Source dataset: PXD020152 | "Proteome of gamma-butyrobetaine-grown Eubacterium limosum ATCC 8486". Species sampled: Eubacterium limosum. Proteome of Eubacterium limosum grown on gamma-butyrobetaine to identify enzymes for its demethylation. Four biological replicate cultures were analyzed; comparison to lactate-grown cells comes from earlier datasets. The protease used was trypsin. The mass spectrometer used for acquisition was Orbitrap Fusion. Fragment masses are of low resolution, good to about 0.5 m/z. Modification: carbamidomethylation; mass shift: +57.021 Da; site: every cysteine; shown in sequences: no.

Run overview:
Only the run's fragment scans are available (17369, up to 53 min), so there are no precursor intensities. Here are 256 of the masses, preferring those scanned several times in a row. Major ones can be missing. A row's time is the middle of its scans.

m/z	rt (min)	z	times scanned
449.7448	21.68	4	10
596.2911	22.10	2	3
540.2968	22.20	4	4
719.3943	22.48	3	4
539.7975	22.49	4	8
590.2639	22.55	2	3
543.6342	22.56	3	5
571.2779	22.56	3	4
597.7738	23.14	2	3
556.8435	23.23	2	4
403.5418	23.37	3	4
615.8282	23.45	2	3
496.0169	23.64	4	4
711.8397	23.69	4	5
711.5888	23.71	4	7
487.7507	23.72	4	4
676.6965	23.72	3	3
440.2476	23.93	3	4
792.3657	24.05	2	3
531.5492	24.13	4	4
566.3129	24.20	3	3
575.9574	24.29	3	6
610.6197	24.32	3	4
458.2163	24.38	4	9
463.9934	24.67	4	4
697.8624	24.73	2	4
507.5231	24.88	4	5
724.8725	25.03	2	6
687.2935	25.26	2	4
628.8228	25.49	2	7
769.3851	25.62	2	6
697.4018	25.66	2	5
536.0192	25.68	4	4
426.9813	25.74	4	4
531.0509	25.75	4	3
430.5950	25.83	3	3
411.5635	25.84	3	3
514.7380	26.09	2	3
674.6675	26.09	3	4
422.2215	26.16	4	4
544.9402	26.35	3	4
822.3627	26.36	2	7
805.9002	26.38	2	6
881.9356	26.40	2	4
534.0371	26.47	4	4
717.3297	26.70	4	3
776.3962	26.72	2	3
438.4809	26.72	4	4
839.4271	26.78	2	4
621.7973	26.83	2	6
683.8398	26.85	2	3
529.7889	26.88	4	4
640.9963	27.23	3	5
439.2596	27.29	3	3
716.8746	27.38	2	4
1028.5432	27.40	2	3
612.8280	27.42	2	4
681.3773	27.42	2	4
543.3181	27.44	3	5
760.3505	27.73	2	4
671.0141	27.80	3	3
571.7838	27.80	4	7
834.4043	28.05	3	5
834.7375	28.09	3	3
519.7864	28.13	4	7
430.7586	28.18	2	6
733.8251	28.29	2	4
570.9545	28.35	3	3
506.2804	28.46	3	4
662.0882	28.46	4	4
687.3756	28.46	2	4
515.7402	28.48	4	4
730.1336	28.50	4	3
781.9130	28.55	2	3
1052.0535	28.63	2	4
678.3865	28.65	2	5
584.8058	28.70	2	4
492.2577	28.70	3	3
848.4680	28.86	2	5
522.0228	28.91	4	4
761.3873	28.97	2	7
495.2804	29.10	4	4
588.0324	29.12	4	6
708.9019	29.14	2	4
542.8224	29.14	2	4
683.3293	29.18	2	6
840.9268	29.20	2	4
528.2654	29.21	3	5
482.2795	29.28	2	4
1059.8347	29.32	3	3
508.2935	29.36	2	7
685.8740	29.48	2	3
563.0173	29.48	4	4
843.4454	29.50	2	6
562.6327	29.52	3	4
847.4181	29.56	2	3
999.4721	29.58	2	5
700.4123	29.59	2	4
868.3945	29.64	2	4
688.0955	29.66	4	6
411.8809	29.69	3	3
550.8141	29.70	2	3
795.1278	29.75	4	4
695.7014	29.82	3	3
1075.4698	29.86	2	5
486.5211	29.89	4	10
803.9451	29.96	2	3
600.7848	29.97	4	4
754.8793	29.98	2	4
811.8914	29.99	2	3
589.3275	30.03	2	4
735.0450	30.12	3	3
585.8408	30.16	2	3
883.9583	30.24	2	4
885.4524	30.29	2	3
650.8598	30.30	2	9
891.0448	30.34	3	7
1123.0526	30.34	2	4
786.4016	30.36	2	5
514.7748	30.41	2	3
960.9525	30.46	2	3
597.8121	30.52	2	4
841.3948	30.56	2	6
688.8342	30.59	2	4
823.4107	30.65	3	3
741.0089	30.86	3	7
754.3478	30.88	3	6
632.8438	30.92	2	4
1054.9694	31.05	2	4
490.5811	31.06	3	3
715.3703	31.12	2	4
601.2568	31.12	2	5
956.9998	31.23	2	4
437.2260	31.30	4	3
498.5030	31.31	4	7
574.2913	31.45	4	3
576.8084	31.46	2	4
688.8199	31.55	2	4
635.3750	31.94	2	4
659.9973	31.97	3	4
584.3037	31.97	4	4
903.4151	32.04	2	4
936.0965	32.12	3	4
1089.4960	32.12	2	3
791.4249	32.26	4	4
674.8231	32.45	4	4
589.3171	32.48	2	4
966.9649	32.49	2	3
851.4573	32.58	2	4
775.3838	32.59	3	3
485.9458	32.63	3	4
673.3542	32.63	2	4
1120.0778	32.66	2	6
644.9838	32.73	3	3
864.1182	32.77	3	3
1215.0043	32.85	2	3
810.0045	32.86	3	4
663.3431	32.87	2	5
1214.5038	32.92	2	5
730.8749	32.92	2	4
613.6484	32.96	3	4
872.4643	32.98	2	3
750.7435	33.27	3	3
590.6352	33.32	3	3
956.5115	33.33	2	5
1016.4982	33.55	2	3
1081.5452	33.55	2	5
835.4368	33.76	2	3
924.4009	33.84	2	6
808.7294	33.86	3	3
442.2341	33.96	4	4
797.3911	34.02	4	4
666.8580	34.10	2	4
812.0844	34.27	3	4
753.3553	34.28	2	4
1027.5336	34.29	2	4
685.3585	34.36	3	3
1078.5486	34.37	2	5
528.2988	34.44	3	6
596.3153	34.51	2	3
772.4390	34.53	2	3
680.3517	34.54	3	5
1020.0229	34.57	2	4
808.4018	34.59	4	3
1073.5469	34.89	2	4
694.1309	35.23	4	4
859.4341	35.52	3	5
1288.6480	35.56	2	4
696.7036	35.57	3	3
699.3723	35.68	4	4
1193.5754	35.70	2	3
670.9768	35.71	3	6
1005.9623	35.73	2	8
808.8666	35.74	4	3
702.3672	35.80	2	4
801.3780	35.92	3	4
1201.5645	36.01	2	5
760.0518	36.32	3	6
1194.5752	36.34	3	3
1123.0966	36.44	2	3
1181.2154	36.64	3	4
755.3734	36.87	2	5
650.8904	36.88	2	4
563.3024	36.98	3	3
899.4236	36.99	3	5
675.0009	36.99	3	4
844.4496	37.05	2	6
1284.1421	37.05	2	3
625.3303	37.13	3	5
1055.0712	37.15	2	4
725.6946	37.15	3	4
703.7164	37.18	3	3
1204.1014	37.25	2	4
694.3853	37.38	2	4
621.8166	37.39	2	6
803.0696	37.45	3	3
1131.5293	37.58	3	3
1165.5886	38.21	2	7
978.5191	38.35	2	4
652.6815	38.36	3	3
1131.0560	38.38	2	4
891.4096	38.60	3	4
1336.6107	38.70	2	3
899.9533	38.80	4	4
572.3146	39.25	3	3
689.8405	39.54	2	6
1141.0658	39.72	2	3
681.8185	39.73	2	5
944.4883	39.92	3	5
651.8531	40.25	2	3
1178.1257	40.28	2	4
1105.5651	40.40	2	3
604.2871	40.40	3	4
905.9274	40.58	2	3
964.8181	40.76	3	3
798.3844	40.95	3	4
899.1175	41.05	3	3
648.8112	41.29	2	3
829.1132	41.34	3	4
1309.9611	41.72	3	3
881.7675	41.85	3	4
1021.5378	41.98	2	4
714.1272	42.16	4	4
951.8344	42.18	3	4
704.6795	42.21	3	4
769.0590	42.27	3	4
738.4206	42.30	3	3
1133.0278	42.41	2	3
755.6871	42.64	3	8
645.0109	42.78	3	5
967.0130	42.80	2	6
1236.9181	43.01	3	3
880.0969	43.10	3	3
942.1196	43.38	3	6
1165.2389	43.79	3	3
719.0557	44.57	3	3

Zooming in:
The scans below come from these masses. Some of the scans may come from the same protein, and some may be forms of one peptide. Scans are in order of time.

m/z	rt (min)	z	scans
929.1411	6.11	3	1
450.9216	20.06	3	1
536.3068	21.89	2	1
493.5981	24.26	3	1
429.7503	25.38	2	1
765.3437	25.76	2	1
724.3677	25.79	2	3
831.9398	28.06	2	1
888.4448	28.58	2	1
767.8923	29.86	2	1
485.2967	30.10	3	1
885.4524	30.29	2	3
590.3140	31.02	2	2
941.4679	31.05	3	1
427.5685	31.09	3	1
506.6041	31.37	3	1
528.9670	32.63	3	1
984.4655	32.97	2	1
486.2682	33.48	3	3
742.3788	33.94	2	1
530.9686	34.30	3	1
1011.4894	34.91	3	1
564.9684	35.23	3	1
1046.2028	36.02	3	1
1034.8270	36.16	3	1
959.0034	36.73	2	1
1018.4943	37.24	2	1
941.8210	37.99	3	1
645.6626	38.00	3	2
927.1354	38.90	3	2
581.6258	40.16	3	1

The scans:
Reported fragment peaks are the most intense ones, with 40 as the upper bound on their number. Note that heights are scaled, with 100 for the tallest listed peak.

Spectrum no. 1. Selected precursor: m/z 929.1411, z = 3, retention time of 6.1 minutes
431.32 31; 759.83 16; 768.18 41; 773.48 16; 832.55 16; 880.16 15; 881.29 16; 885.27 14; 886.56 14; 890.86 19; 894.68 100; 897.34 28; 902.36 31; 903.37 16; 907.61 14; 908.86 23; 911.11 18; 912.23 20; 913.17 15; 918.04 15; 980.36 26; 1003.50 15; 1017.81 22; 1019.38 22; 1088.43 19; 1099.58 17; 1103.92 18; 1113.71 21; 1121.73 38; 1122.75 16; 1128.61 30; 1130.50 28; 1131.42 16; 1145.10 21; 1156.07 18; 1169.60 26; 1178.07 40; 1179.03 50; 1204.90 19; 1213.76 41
Fragment matches:
m/z 431.32: y4+
m/z 768.18: b14++
m/z 1088.43: y10+
m/z 1121.73: y20-H2O++
m/z 1128.61: b20++
m/z 1130.50: y20++
m/z 1178.07: b21++
m/z 1213.76: b22++
Shortlist:
  IIGEIPYDYVTGNVYTNTELVAGQR: 60%

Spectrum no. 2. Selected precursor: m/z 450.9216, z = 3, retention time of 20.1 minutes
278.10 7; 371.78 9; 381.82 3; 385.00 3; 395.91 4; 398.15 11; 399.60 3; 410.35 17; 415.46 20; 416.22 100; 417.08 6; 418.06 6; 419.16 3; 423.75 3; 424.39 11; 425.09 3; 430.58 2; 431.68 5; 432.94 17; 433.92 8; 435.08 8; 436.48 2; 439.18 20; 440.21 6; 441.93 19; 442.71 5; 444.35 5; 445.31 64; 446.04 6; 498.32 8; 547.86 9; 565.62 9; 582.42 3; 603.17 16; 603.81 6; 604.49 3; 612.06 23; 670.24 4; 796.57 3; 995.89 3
Fragment matches:
m/z 278.10: y4++
m/z 432.94: y7-H2O++
m/z 441.93: y7++
m/z 445.31: p-H2O+++
m/z 498.32: y8++
m/z 547.86: y9++
m/z 582.42: b5+
m/z 612.06: y10++
m/z 670.24: y5+
m/z 796.57: b7+
Shortlist:
  KQVILVDHNER: 99%

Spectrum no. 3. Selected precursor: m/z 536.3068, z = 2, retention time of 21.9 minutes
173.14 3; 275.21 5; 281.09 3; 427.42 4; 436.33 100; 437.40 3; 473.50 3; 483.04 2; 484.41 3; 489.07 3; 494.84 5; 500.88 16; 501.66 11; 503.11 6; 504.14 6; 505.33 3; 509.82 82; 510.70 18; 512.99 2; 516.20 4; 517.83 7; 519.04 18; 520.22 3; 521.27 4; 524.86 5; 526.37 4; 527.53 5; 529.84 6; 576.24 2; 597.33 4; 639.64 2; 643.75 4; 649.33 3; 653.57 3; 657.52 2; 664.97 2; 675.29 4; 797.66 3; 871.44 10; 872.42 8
Fragment matches:
m/z 173.14: a2+
m/z 275.21: y2+
m/z 436.33: y8++
m/z 576.24: y5+
m/z 675.29: y6+
m/z 871.44: y8+
Shortlist:
  SLPVVDADKK: 90%

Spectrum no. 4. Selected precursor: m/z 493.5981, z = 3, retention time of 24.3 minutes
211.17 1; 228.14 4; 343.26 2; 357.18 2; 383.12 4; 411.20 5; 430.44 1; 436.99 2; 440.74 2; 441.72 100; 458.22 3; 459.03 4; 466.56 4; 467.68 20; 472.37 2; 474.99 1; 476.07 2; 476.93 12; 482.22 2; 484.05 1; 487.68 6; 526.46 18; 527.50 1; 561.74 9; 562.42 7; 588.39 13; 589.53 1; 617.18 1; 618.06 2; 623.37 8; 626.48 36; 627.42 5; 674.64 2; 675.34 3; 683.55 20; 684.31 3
Fragment matches:
m/z 357.18: b3+
m/z 441.72: b8-H2O++
m/z 476.93: y8++
m/z 526.46: y9++
m/z 561.74: y10++
m/z 626.48: y11++
m/z 683.55: y12++
Shortlist:
  INEAVMNQHVPVK: 99%

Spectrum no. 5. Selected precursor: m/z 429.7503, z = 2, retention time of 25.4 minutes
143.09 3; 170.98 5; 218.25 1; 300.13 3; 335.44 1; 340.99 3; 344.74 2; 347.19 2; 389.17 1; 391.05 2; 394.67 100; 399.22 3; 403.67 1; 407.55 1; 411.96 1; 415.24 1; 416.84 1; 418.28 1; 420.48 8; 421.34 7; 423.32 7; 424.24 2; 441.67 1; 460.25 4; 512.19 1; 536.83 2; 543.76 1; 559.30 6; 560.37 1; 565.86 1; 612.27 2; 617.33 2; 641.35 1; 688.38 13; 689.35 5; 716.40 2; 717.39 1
Fragment matches:
m/z 143.09: a2+
m/z 170.98: b2+
m/z 300.13: b3+
m/z 344.74: y6++
m/z 347.19: y3+
m/z 399.22: b4+
m/z 460.25: y4+
m/z 559.30: y5+
m/z 560.37: y5+ isotope
m/z 688.38: y6+
m/z 689.35: y6+ isotope
Shortlist:
  GLEVIEAK: 99%

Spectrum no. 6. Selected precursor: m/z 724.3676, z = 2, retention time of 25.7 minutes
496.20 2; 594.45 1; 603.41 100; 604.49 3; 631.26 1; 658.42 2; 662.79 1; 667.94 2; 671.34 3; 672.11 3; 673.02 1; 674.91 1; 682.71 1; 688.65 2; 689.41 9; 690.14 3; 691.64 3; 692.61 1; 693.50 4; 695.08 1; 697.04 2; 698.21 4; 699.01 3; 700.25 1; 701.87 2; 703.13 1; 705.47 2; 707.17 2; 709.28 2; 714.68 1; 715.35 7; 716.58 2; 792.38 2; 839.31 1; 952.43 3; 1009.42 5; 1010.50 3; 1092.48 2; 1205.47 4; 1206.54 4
Fragment matches:
m/z 603.41: y11++
m/z 715.35: p-H2O++
m/z 952.43: y8+
m/z 1009.42: y9+
m/z 1010.50: y9+ isotope
m/z 1205.47: y11+
Shortlist:
  IEPVGCTCTIVAK: 99%

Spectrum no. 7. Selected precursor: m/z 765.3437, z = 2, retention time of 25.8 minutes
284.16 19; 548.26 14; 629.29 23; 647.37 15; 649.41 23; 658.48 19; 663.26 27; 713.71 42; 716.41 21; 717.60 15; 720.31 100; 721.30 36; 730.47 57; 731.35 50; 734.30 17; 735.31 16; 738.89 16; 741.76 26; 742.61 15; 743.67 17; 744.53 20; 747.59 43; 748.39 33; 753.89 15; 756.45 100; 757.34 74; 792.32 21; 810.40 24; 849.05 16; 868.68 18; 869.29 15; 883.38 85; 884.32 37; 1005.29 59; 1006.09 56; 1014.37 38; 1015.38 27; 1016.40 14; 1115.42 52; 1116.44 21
Fragment matches:
m/z 284.16: b3-H2O+
m/z 548.26: y5+
m/z 629.29: b6-H2O+
m/z 647.37: b6+
m/z 649.41: y12-H2O++
m/z 658.48: y12++
m/z 663.26: y6+
m/z 720.31: y7+
m/z 721.30: y7+ isotope
m/z 756.45: p-H2O++
m/z 792.32: b7-H2O+
m/z 810.40: b7+
m/z 883.38: y8+
m/z 884.32: y8+ isotope
m/z 1014.37: y9+
m/z 1015.38: y9+ isotope
m/z 1115.42: y10+
m/z 1116.44: y10+ isotope
Shortlist:
  VDSITMYGN(+0.98)GNETK: 95%

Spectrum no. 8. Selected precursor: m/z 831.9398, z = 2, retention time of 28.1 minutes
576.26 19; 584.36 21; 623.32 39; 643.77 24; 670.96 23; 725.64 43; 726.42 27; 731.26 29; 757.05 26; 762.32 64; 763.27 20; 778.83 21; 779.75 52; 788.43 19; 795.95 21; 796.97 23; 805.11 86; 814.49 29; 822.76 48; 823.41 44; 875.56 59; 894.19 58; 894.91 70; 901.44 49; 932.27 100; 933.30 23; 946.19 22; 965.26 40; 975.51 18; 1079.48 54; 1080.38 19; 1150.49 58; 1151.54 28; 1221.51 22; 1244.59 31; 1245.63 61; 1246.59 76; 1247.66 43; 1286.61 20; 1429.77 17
Fragment matches:
m/z 576.26: y5+
m/z 584.36: b6+
m/z 731.26: b7+
m/z 762.32: y7+
m/z 763.27: y7+ isotope
m/z 788.43: b8+
m/z 822.76: p-H2O++
m/z 875.56: y8+
m/z 901.44: b9+
m/z 932.27: y9+
m/z 933.30: y9+ isotope
m/z 1079.48: y10+
m/z 1080.38: y10+ isotope
m/z 1150.49: y11+
m/z 1151.54: y11+ isotope
m/z 1221.51: y12+
m/z 1429.77: b14+
Shortlist:
  KLAEAAFGIGENDISK: 99%

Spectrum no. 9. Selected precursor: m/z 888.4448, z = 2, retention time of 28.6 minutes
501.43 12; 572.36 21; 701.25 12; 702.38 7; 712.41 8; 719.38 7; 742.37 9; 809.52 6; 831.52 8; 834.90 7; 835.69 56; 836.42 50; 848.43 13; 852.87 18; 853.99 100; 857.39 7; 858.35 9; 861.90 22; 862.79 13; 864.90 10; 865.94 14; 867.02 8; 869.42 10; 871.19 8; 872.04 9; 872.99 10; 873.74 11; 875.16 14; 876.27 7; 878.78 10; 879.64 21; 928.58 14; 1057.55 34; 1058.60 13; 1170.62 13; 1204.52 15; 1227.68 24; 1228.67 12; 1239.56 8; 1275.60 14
Fragment matches:
m/z 501.43: y5+
m/z 572.36: y6+
m/z 701.25: b7-H2O+
m/z 719.38: b7+
m/z 742.37: y8+
m/z 831.52: b8-NH3+
m/z 848.43: b8+
m/z 852.87: y17++
m/z 857.39: y9+
m/z 879.64: p-H2O++
m/z 928.58: y10+
m/z 1057.55: y11+
m/z 1058.60: y11+ isotope
m/z 1170.62: y12+
m/z 1204.52: b12+
m/z 1227.68: y13+
m/z 1228.67: y13+ isotope
m/z 1275.60: b13+
Shortlist:
  AQEGYGIEADGIAGPVTK: 99%

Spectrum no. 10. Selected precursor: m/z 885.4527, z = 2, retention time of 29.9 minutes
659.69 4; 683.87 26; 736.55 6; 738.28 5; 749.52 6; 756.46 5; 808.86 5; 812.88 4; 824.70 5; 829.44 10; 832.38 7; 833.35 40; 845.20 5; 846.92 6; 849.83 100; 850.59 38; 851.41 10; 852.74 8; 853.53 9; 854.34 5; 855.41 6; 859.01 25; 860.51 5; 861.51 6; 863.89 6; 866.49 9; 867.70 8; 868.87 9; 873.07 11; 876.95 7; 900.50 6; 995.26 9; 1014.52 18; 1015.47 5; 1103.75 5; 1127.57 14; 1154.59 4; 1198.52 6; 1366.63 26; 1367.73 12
Fragment matches:
m/z 683.87: y14++
m/z 738.28: b9-H2O+
m/z 749.52: y15++
m/z 756.46: b9+
m/z 829.44: y8+
m/z 849.83: y18++
m/z 900.50: y9+
m/z 1014.52: y10+
m/z 1015.47: y10+ isotope
m/z 1127.57: y11+
m/z 1198.52: y12+
m/z 1366.63: y14+
m/z 1367.73: y14+ isotope
Shortlist:
  AGGSMPAALNAANEVAVAR: 90%

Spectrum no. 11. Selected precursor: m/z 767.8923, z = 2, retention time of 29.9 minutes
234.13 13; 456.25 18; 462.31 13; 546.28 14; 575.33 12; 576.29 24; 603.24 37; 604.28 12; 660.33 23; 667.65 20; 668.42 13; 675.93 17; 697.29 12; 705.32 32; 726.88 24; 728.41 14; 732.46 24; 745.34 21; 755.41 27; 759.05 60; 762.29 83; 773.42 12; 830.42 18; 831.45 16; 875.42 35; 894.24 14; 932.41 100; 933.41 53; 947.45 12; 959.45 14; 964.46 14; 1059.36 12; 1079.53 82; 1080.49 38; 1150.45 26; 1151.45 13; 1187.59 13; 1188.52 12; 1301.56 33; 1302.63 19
Against scan 8, the neutral mass is about 128.10 Da lighter. Shared peaks include that scan's y5+, y7+, y8+, y9+, y10+ and y11+. Shifted by that mass: that scan's b6+ to 456.25 (b5+ here), b7+ to 603.24 (b6+ here), b8+ to 660.33 (b7+ here), b9+ to 773.42 (b8+ here), b14+ to 1301.56 (b13+ here).
Fragment matches:
m/z 234.13: y2+
m/z 456.25: b5+
m/z 462.31: y4+
m/z 575.33: a6+
m/z 576.29: y5+
m/z 603.24: b6+
m/z 604.28: b6+ isotope
m/z 660.33: b7+
m/z 675.93: y13++
m/z 705.32: y6+
m/z 745.34: y7-NH3+
m/z 755.41: b8-H2O+
m/z 759.05: p-H2O++
m/z 762.29: y7+
m/z 773.42: b8+
m/z 830.42: b9+
m/z 875.42: y8+
m/z 932.41: y9+
m/z 933.41: y9+ isotope
m/z 959.45: b10+
m/z 1079.53: y10+
m/z 1080.49: y10+ isotope
m/z 1150.45: y11+
m/z 1151.45: y11+ isotope
m/z 1301.56: b13+
m/z 1302.63: b13+ isotope
Shortlist:
  LAEAAFGIGENDISK: 99%

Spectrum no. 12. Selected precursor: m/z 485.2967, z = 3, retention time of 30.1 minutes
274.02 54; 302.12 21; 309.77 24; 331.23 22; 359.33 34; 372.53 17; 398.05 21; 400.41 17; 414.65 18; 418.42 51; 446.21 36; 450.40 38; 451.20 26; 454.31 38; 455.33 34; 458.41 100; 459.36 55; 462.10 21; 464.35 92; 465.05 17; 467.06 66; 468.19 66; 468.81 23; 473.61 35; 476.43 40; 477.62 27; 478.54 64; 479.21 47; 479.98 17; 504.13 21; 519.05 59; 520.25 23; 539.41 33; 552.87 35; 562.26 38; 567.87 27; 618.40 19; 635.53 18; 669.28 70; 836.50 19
Fragment matches:
m/z 274.02: y2+
m/z 309.77: y6++
m/z 331.23: y3+
m/z 359.33: y7++
m/z 464.35: y9++
m/z 468.19: b9++
m/z 479.21: p-H2O+++
m/z 519.05: y5+ or b10++
m/z 562.26: b11++
m/z 618.40: y6+
m/z 836.50: b8+
Shortlist:
  KDLGIPLVVTSGVR: 99%

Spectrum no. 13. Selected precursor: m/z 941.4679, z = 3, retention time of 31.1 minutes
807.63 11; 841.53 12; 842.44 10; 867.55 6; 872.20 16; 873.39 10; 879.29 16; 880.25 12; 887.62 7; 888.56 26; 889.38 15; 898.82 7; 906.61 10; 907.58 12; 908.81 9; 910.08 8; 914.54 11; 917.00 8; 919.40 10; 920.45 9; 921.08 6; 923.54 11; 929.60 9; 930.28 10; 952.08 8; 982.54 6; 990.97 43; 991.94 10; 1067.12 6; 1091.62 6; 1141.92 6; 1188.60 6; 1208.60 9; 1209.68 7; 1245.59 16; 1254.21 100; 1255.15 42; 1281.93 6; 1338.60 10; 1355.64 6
Fragment matches:
m/z 807.63: b14++
m/z 841.53: b8+
m/z 879.29: y23+++
m/z 907.58: b16-H2O++
m/z 919.40: y8+
m/z 952.08: b17++
m/z 990.97: y17++
m/z 1067.12: b19++
m/z 1091.62: b10+
m/z 1141.92: y20++
m/z 1188.60: b21++
m/z 1208.60: y11+
m/z 1209.68: y11+ isotope
m/z 1254.21: y22++
m/z 1281.93: b23++
m/z 1338.60: b24++ or y12-NH3+
m/z 1355.64: y12+
Shortlist:
  SVKPQVSDLHFNNFSMATEQDSVLK isolated at M+1: 98%

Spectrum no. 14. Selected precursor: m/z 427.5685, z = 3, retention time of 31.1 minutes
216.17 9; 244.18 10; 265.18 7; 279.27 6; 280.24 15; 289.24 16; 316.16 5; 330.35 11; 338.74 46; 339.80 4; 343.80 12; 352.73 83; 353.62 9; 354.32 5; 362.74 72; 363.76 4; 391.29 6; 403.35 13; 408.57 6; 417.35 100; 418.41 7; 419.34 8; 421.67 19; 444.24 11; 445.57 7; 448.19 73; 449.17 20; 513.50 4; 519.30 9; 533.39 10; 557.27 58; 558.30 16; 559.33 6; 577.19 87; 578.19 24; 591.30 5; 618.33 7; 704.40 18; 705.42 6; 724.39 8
Fragment matches:
m/z 216.17: b2+
m/z 244.18: y2+
m/z 279.27: b5++
m/z 280.24: y5-H2O++
m/z 289.24: y5++
m/z 343.80: b6-H2O++
m/z 352.73: b6++
m/z 362.74: y6++
m/z 391.29: y3+
m/z 417.35: b7++
m/z 419.34: y7++
m/z 421.67: p-H2O+++
m/z 444.24: b4+
m/z 448.19: y4+
m/z 449.17: y4+ isotope
m/z 519.30: b9++
m/z 533.39: y9++
m/z 557.27: b5+
m/z 558.30: b5+ isotope
m/z 577.19: y5+
m/z 578.19: y5+ isotope
m/z 704.40: b6+
m/z 705.42: b6+ isotope
m/z 724.39: y6+
Shortlist:
  SKIDIFEGFPK: 99%

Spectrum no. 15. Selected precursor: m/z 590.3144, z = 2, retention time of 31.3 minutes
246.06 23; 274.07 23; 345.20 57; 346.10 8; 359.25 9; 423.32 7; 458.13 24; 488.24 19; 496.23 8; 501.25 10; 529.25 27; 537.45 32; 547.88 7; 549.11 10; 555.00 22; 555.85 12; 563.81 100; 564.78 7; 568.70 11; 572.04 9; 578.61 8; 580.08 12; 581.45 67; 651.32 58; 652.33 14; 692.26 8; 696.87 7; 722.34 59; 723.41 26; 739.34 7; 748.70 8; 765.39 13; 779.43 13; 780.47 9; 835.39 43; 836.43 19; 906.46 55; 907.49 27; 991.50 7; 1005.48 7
Fragment matches:
m/z 246.06: a2+
m/z 274.07: b2+
m/z 345.20: b3+
m/z 359.25: y3+
m/z 458.13: b4+
m/z 488.24: y4+
m/z 501.25: a5+ or y9-H2O++
m/z 529.25: b5+
m/z 581.45: p-H2O++
m/z 651.32: y5+
m/z 652.33: y5+ isotope
m/z 692.26: b6+
m/z 722.34: y6+
m/z 723.41: y6+ isotope
m/z 835.39: y7+
m/z 836.43: y7+ isotope
m/z 906.46: y8+
m/z 907.49: y8+ isotope
m/z 1005.48: b9+
Shortlist:
  CLALAYEALR: 99%

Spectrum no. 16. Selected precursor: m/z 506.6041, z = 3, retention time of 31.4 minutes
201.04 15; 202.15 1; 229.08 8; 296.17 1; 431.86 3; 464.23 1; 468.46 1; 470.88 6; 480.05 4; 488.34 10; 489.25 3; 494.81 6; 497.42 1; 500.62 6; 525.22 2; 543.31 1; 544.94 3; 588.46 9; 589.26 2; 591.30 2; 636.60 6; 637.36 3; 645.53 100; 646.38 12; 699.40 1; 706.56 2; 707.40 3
Fragment matches:
m/z 201.04: a2+
m/z 229.08: b2+
m/z 431.86: y7++
m/z 488.34: y8++
m/z 500.62: p-H2O+++
m/z 544.94: y9++
m/z 588.46: y10++
m/z 591.30: y5+
m/z 645.53: y11++
Shortlist:
  DINSLIRDPEAFK: 99%

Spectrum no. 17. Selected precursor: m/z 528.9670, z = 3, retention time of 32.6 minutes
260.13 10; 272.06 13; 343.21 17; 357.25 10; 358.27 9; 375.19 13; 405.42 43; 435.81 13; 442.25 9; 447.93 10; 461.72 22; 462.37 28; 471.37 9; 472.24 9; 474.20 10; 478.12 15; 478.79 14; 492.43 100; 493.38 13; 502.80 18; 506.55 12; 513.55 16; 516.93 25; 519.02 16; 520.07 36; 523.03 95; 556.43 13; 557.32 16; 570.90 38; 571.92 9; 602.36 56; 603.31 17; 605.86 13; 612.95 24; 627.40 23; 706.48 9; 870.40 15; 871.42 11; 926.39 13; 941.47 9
Fragment matches:
m/z 260.13: y2+
m/z 357.25: y3-H2O+
m/z 375.19: y3+
m/z 435.81: b8++
m/z 442.25: b4+
m/z 474.20: y4+
m/z 492.43: b9++
m/z 523.03: p-H2O+++
m/z 556.43: b11++
m/z 602.36: y6+
m/z 603.31: y6+ isotope
m/z 605.86: b12++
m/z 870.40: b8+
Shortlist:
  KIAEELADIAGVDLK: 99%

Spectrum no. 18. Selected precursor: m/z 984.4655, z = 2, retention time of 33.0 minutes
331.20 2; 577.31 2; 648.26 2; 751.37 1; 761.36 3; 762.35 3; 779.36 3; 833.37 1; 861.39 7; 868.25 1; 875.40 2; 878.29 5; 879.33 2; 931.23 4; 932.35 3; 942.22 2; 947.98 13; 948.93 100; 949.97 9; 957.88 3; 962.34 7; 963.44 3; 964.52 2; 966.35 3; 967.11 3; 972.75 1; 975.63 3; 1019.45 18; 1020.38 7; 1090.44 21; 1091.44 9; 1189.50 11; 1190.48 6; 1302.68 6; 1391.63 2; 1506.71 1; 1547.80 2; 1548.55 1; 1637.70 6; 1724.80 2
Fragment matches:
m/z 331.20: y3+
m/z 577.31: y5+
m/z 762.35: b7-NH3+
m/z 779.36: b7+
m/z 861.39: b8-NH3+
m/z 875.40: y8+
m/z 878.29: b8+
m/z 879.33: b8+ isotope
m/z 948.93: y18++
m/z 962.34: y9+
m/z 963.44: y9+ isotope
m/z 975.63: p-H2O++
m/z 1019.45: y10+
m/z 1020.38: y10+ isotope
m/z 1090.44: y11+
m/z 1091.44: y11+ isotope
m/z 1189.50: y12+ or b12-H2O+
m/z 1391.63: b14+
m/z 1506.71: b15+
m/z 1637.70: b16+
m/z 1724.80: b17+
Shortlist:
  AYGENMLVAGSNLADMSPK: 99%

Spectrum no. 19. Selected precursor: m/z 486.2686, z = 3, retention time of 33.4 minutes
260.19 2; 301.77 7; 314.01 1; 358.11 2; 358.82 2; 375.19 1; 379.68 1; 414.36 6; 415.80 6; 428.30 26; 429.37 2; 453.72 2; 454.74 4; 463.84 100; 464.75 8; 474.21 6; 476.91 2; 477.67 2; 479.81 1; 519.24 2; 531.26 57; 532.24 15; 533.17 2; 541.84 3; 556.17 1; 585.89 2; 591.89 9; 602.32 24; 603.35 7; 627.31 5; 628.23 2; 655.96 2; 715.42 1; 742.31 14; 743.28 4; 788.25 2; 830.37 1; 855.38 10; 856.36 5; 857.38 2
Relative to scan 17, this peptide measures about 128.10 Da lighter. Recurring here: that scan's y4+ and y6+. Moved by the same mass, divided by the ion's charge: that scan's b8+ to 742.31 (b7+ here), b9++ to 428.30 (b8++ here), b12++ to 541.84 (b11++ here).
Fragment matches:
m/z 301.77: y6++
m/z 415.80: y8++
m/z 428.30: b8++
m/z 454.74: b9-H2O++
m/z 463.84: b9++
m/z 474.21: y4+
m/z 531.26: y5+
m/z 532.24: y5+ isotope
m/z 541.84: b11++
m/z 602.32: y6+
m/z 603.35: y6+ isotope
m/z 627.31: b6+
m/z 628.23: b6+ isotope
m/z 715.42: y7+
m/z 742.31: b7+
m/z 743.28: b7+ isotope
m/z 830.37: y8+
m/z 855.38: b8+
m/z 856.36: b8+ isotope
Shortlist:
  IAEELADIAGVDLK: 99%

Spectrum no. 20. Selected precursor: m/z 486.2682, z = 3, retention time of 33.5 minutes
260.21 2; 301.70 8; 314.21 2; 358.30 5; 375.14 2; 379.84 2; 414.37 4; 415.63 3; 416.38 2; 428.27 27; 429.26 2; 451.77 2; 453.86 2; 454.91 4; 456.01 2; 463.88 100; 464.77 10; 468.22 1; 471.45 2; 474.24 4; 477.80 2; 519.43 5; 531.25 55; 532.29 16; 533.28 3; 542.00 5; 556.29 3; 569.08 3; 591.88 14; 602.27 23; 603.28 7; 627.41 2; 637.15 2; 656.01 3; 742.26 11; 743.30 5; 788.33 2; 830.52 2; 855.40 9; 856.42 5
The same precursor as scan 19 and at about the same time. Recurring here: scan 19's b8+, b8++, b9++, y4+, y5+, y6+, y6++ and y8++.
Fragment matches:
m/z 301.70: y6++
m/z 358.30: y7++
m/z 375.14: y3+
m/z 415.63: y8++
m/z 428.27: b8++
m/z 463.88: b9++
m/z 474.24: y4+
m/z 531.25: y5+
m/z 532.29: y5+ isotope
m/z 556.29: b5+
m/z 602.27: y6+
m/z 603.28: y6+ isotope
m/z 627.41: b6+
m/z 656.01: b13++
m/z 742.26: b7+
m/z 743.30: b7+ isotope
m/z 855.40: b8+
m/z 856.42: b8+ isotope
Shortlist:
  IAEELADIAGVDLK: 99%

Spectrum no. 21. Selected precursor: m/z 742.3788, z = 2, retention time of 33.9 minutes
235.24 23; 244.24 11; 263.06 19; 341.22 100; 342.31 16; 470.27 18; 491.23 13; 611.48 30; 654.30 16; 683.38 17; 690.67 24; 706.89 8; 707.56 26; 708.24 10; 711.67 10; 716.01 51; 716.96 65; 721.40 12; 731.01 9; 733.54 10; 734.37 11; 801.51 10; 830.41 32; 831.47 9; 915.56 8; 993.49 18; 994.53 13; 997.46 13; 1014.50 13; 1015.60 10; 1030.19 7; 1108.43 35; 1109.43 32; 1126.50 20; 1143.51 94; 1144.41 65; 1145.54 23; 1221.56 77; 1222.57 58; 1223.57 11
Fragment matches:
m/z 235.24: a2+
m/z 244.24: y2+
m/z 263.06: b2+
m/z 341.22: y3+
m/z 470.27: y4+
m/z 491.23: b4+
m/z 611.48: y10++
m/z 654.30: b5+
m/z 683.38: y6+
m/z 733.54: p-H2O++
m/z 801.51: b6+
m/z 830.41: y7+
m/z 831.47: y7+ isotope
m/z 915.56: b7+
m/z 993.49: y8+
m/z 994.53: y8+ isotope
m/z 997.46: b8-NH3+
m/z 1014.50: b8+
m/z 1015.60: b8+ isotope
m/z 1108.43: y9+
m/z 1126.50: b9-NH3+
m/z 1143.51: b9+
m/z 1144.41: b9+ isotope
m/z 1221.56: y10+
m/z 1222.57: y10+ isotope
Shortlist:
  YVLDYFNVEPPK: 99%

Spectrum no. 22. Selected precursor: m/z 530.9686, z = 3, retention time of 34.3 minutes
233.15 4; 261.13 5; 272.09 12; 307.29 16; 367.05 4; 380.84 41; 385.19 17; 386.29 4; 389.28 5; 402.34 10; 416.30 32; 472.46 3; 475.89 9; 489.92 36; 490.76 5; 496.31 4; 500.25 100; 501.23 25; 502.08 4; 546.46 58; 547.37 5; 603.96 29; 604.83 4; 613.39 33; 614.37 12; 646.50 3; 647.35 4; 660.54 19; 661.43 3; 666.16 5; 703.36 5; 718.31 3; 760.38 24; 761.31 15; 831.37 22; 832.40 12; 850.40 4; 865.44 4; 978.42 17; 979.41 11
Fragment matches:
m/z 233.15: a2+
m/z 261.13: b2+
m/z 272.09: y2+
m/z 307.29: y5++
m/z 380.84: y6++ or b6++
m/z 385.19: y3+
m/z 386.29: y3+ isotope
m/z 389.28: b3+
m/z 416.30: y7++ or b7++
m/z 489.92: b8++
m/z 500.25: y4+
m/z 546.46: b9++
m/z 603.96: b10++
m/z 613.39: y5+
m/z 614.37: y5+ isotope
m/z 647.35: b5+
m/z 660.54: b11++
m/z 760.38: y6+ or b6+
m/z 831.37: y7+ or b7+
m/z 978.42: b8+
m/z 979.41: b8+ isotope
Shortlist:
  FLKEEIAFLDIPR: 99%

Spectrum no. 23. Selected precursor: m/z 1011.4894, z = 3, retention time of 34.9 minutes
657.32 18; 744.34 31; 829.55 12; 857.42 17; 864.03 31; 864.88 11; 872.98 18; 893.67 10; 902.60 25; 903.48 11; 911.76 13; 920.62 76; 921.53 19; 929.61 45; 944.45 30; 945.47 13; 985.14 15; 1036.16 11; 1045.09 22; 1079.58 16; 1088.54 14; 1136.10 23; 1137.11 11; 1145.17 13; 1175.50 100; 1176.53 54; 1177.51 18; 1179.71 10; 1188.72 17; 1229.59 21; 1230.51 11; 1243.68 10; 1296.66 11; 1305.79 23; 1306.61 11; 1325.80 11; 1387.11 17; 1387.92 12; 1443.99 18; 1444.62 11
Fragment matches:
m/z 657.32: y5+
m/z 744.34: y6+
m/z 829.55: b15++ or y22+++
m/z 857.42: y7+
m/z 864.03: b16-H2O++
m/z 872.98: b16++
m/z 902.60: y16++
m/z 920.62: b17-H2O++
m/z 929.61: b17++
m/z 944.45: y8+
m/z 945.47: y8+ isotope
m/z 1036.16: b19-H2O++
m/z 1045.09: b19++
m/z 1079.58: b20-H2O++
m/z 1088.54: b20++
m/z 1136.10: b21-H2O++
m/z 1145.17: b21++
m/z 1175.50: y10+
m/z 1176.53: y10+ isotope
m/z 1179.71: b22-H2O++
m/z 1188.72: b22++
m/z 1229.59: b11+
m/z 1230.51: b11+ isotope
m/z 1243.68: y22++
m/z 1296.66: b24-H2O++
m/z 1305.79: b24++
m/z 1387.11: b25++
Shortlist:
  AQAIYVFGHQNPDTDSICASLSYAYLK: 90%

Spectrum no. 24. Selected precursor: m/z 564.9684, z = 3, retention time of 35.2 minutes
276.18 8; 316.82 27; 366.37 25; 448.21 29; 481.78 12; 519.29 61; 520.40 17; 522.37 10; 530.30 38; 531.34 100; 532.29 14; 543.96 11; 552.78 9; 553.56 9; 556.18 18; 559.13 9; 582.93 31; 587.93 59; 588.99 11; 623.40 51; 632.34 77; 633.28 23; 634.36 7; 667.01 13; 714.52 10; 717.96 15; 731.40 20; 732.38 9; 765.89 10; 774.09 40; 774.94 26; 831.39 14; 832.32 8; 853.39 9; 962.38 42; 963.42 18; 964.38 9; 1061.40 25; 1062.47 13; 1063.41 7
Fragment matches:
m/z 316.82: y6++
m/z 366.37: y7++
m/z 448.21: y4+
m/z 481.78: b9++
m/z 519.29: y5+
m/z 520.40: y5+ isotope
m/z 522.37: b10-H2O++
m/z 530.30: b5+
m/z 531.34: b10++
m/z 559.13: p-H2O+++
m/z 587.93: b11++
m/z 623.40: b12++
m/z 632.34: y6+
m/z 633.28: y6+ isotope
m/z 667.01: b13++
m/z 731.40: y7+
m/z 732.38: y7+ isotope
m/z 774.09: b15++
m/z 831.39: b8+
m/z 832.32: b8+ isotope
m/z 962.38: b9+
m/z 963.42: b9+ isotope
m/z 1061.40: b10+
m/z 1062.47: b10+ isotope
Shortlist:
  FPVVSEDGMVLASITK: 90%

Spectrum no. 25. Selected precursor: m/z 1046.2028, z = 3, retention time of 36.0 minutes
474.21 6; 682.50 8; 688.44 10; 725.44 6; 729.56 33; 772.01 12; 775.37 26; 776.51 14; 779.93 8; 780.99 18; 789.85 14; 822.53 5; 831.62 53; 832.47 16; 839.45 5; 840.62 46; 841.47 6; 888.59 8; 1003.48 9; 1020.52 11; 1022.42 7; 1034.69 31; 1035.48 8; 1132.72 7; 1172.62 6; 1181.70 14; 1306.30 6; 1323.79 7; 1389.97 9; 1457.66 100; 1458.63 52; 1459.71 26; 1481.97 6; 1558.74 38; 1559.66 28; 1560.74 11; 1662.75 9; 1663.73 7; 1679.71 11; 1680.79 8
Fragment matches:
m/z 474.21: y4+
m/z 688.44: y6+
m/z 729.56: y13++
m/z 775.37: y7+
m/z 776.51: y7+ isotope
m/z 779.93: y14++
m/z 780.99: b15-H2O++
m/z 789.85: b15++
m/z 831.62: b16-H2O++
m/z 840.62: b16++
m/z 888.59: y8+
m/z 1003.48: b19++ or y28+++
m/z 1022.42: b10-NH3+
m/z 1132.72: y10+
m/z 1172.62: b22-H2O++
m/z 1181.70: b22++
m/z 1306.30: y24++
m/z 1389.97: b26++ or y26++
m/z 1457.66: y13+
m/z 1458.63: y13+ isotope
m/z 1481.97: b28++
m/z 1558.74: y14+
m/z 1559.66: y14+ isotope
m/z 1662.75: b16-NH3+
m/z 1663.73: b16-NH3+ isotope
m/z 1679.71: b16+
m/z 1680.79: b16+ isotope
Shortlist:
  QTKPAPASEEPVETLTPDLDEISTLDALR: 90%

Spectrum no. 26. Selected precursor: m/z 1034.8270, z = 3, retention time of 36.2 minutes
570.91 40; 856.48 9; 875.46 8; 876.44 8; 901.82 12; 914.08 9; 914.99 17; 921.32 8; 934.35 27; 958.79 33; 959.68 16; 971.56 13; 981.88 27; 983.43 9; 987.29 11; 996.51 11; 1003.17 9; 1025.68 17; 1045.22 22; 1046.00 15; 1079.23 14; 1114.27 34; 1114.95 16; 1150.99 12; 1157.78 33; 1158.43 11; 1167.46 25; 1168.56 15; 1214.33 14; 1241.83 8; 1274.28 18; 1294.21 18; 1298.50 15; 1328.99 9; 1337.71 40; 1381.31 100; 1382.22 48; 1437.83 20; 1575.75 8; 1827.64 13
Fragment matches:
m/z 570.91: y11++
m/z 875.46: y8+
m/z 876.44: b8+
m/z 914.99: y17++
m/z 921.32: y26+++
m/z 958.79: y27+++
m/z 971.56: y18++
m/z 981.88: b18++
m/z 996.51: y28+++
m/z 1079.23: b20++
m/z 1114.27: y21++
m/z 1114.95: b21++
m/z 1157.78: y22++
m/z 1214.33: y23++
m/z 1241.83: y12+
m/z 1294.21: y24++
m/z 1337.71: y25++
m/z 1381.31: y26++
m/z 1437.83: y27++
Shortlist:
  DLISSCLSGEVLDDLEDTPPAPEASSEKK: 90%

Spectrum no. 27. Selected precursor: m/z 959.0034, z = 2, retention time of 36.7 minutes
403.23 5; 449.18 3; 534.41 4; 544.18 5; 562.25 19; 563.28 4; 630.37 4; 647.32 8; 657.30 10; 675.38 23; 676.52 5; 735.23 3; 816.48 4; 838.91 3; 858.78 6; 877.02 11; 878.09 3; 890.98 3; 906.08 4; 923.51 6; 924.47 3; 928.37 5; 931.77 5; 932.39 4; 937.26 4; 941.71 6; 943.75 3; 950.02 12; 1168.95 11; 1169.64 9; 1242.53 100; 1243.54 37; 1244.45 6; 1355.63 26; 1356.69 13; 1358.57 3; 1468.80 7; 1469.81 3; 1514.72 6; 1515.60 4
Fragment matches: no assignments
Shortlist: unknown

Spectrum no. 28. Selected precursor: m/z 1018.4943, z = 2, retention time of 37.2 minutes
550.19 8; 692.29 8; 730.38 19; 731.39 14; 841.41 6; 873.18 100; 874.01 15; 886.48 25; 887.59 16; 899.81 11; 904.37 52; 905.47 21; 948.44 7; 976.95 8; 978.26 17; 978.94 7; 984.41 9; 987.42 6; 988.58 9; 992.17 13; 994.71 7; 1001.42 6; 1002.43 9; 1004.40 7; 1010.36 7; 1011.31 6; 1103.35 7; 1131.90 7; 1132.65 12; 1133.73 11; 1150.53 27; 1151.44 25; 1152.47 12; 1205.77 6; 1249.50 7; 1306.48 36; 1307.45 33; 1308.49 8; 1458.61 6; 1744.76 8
Fragment matches:
m/z 550.19: y4+
m/z 692.29: y6+
m/z 730.38: b6+
m/z 873.18: y16++
m/z 886.48: b8+
m/z 887.59: b8+ isotope
m/z 904.37: y8+
m/z 905.47: y8+ isotope
m/z 1001.42: y9-H2O+
m/z 1002.43: y9-NH3+
m/z 1132.65: b10+
m/z 1150.53: y10+
m/z 1151.44: y10+ isotope
m/z 1249.50: y11+
m/z 1306.48: y12+
m/z 1307.45: y12+ isotope
m/z 1458.61: a14+
m/z 1744.76: y16+
Shortlist:
  YQPELVGVMDPDAAFDLR: 90%

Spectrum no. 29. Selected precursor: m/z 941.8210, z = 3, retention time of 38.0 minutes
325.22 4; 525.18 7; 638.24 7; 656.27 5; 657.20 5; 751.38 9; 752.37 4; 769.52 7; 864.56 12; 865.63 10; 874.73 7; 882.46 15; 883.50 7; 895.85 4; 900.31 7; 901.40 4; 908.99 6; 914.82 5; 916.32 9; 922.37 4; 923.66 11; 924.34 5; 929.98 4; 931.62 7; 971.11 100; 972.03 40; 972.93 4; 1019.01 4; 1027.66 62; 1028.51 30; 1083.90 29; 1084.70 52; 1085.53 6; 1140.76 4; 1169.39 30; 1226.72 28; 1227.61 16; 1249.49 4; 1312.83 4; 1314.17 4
Fragment matches: no assignments
Shortlist: unassigned

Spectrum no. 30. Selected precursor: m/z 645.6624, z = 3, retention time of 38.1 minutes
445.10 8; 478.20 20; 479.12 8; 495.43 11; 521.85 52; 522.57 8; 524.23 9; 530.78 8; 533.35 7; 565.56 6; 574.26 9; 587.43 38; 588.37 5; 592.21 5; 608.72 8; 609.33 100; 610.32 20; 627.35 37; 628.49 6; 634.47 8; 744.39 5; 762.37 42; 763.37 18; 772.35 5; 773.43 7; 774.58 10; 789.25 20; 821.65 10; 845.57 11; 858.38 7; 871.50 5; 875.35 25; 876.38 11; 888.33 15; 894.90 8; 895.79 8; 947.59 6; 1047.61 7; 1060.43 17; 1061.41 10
Fragment matches:
m/z 495.43: b9++
m/z 521.85: b10-H2O++
m/z 524.23: y10++
m/z 530.78: b10++
m/z 533.35: y5+
m/z 574.26: y11++
m/z 587.43: b11++
m/z 762.37: y7+
m/z 763.37: y7+ isotope
m/z 772.35: b7-NH3+
m/z 789.25: b7+
m/z 845.57: y16-H2O++
m/z 858.38: y8-NH3+
m/z 875.35: y8+
m/z 876.38: y8+ isotope
m/z 888.33: b8+
m/z 894.90: b17++
m/z 1060.43: b10+
m/z 1061.41: b10+ isotope
Shortlist:
  LNAEDFVVTALNDGSLEK: 90%

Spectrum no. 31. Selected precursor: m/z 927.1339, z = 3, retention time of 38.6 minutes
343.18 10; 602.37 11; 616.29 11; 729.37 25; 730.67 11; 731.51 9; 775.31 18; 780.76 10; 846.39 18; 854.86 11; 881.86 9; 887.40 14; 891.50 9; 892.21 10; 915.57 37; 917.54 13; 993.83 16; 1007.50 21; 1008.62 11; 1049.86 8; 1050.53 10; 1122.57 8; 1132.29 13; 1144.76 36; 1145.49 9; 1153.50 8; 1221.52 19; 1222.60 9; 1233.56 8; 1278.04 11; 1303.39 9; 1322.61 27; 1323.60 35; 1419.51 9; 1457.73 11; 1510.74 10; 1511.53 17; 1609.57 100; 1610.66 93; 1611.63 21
Against scan 25, the neutral mass is about 357.21 Da lighter. Recurring here: that scan's y7+, y13+ and y13++. Moved by the same mass, divided by the ion's charge: scan 25's b16+ to 1322.61 (b13+ here), b28++ to 1303.39 (b25++ here).
Fragment matches:
m/z 729.37: y13++
m/z 775.31: y7+
m/z 881.86: b17++
m/z 887.40: y16++
m/z 993.83: b19-H2O++
m/z 1007.50: b10+
m/z 1008.62: b10+ isotope
m/z 1049.86: y19++
m/z 1144.76: b22-H2O++
m/z 1153.50: b22++
m/z 1221.52: b12+
m/z 1222.60: b12+ isotope
m/z 1303.39: b25++
m/z 1322.61: b13+
m/z 1419.51: b14+
m/z 1457.73: y13+
Shortlist:
  PAPASEEPVETLTPDLDEISTLDALR: 90%

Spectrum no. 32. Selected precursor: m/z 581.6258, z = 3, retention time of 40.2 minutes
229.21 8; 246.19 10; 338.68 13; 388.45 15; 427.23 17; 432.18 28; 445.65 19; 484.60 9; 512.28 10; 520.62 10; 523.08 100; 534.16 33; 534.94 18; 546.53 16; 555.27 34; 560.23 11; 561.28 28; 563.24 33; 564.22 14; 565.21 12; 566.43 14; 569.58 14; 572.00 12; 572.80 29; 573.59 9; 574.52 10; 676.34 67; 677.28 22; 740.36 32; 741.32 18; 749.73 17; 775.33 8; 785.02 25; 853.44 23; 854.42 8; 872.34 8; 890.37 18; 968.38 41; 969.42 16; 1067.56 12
Fragment matches:
m/z 229.21: y2-NH3+
m/z 246.19: y2+
m/z 338.68: y5++
m/z 388.45: y6++
m/z 427.23: b8++
m/z 432.18: y3+
m/z 445.65: y7++
m/z 484.60: b9++
m/z 512.28: b5+
m/z 534.16: b10++
m/z 561.28: y4+
m/z 676.34: y5+
m/z 677.28: y5+ isotope
m/z 740.36: b7+
m/z 741.32: b7+ isotope
m/z 775.33: y6+
m/z 785.02: b14++
m/z 853.44: b8+
m/z 854.42: b8+ isotope
m/z 872.34: y7-H2O+
m/z 890.37: y7+
m/z 968.38: b9+
m/z 969.42: b9+ isotope
m/z 1067.56: b10+
Shortlist:
  APTLEDILDVDEWAR: 99%

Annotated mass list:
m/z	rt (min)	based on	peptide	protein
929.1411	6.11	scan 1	IIGEIPYDYVTGNVYTNTELVAGQR (uncertain)	inorganic diphosphatase (A0AAC9W335), if the peptide is right
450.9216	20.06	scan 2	KQVILVDHNER	inorganic diphosphatase (A0AAC9W335)
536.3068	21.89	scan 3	SLPVVDADKK	inorganic diphosphatase (A0AAC9W335)
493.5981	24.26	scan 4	INEAVMNQHVPVK	dxr
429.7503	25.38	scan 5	GLEVIEAK	dxr
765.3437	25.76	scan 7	VDSITMYGN(+0.98)GNETK	Flotillin family protein (A0AAC9QX03)
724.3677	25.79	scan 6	IEPVGCTCTIVAK	inorganic diphosphatase (A0AAC9W335)
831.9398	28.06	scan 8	KLAEAAFGIGENDISK	inorganic diphosphatase (A0AAC9W335)
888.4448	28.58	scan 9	AQEGYGIEADGIAGPVTK	Zinc D-Ala-D-Ala carboxypeptidase (A0AAC9QS05)
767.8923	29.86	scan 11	LAEAAFGIGENDISK	inorganic diphosphatase (A0AAC9W335)
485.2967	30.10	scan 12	KDLGIPLVVTSGVR	Zinc D-Ala-D-Ala carboxypeptidase (A0AAC9QS05)
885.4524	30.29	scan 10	AGGSMPAALNAANEVAVAR	dxr
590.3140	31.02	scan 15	CLALAYEALR	dxr
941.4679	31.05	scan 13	SVKPQVSDLHFNNFSMATEQDSVLK isolated at M+1	inorganic diphosphatase (A0AAC9W335)
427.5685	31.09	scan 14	SKIDIFEGFPK	apt
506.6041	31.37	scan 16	DINSLIRDPEAFK	apt
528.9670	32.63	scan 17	KIAEELADIAGVDLK	inorganic diphosphatase (A0AAC9W335)
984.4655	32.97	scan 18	AYGENMLVAGSNLADMSPK	inorganic diphosphatase (A0AAC9W335)
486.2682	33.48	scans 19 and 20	IAEELADIAGVDLK	inorganic diphosphatase (A0AAC9W335)
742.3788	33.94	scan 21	YVLDYFNVEPPK	inorganic diphosphatase (A0AAC9W335)
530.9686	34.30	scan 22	FLKEEIAFLDIPR	dxr
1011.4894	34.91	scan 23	AQAIYVFGHQNPDTDSICASLSYAYLK	inorganic diphosphatase (A0AAC9W335)
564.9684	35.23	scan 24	FPVVSEDGMVLASITK	inorganic diphosphatase (A0AAC9W335)
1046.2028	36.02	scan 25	QTKPAPASEEPVETLTPDLDEISTLDALR	Flotillin family protein (A0AAC9QX03)
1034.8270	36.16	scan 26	DLISSCLSGEVLDDLEDTPPAPEASSEKK	Flotillin family protein (A0AAC9QX03)
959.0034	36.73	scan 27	not assigned	-
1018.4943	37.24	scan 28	YQPELVGVMDPDAAFDLR	dxr
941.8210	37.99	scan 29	not assigned	-
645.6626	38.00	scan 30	LNAEDFVVTALNDGSLEK	inorganic diphosphatase (A0AAC9W335)
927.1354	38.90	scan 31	PAPASEEPVETLTPDLDEISTLDALR	Flotillin family protein (A0AAC9QX03)
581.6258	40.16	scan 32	APTLEDILDVDEWAR	dxr

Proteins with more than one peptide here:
- Scans 2, 3, 6, 8, 11, 13, 17, 18, 19, 20, 21, 23, 24 and 30: 13 peptides of inorganic diphosphatase (B2M23_08255, A0AAC9W335). These scans cover residues 2-28, 50-61, 65-89, 101-110, 176-193, 276-291, 300-310, 344-356, 395-428 and 503-518 of its 540 residues. Scan 1 may belong here too.
- Scans 4, 5, 10, 15, 22, 28 and 32: 7 peptides of 1-deoxy-D-xylulose 5-phosphate reductoisomerase (dxr, A0AAC9W466). These scans cover residues 49-66, 219-226 and 307-376 of its 382 residues.
- Scans 7, 25, 26 and 31: 4 peptides of Flotillin family protein (B2M23_17155, A0AAC9QX03). These scans cover residues 394-407, 433-461 and 472-500 of its 516 residues.
- Scans 9 and 12: 2 peptides of Zinc D-Ala-D-Ala carboxypeptidase (B2M23_03425, A0AAC9QS05). These scans cover residues 37-54 and 168-181 of its 244 residues.
- Scans 14 and 16: 2 peptides of Adenine phosphoribosyltransferase (apt, A0AAC9W333). These scans cover residues 5-15 and 22-34 of its 172 residues.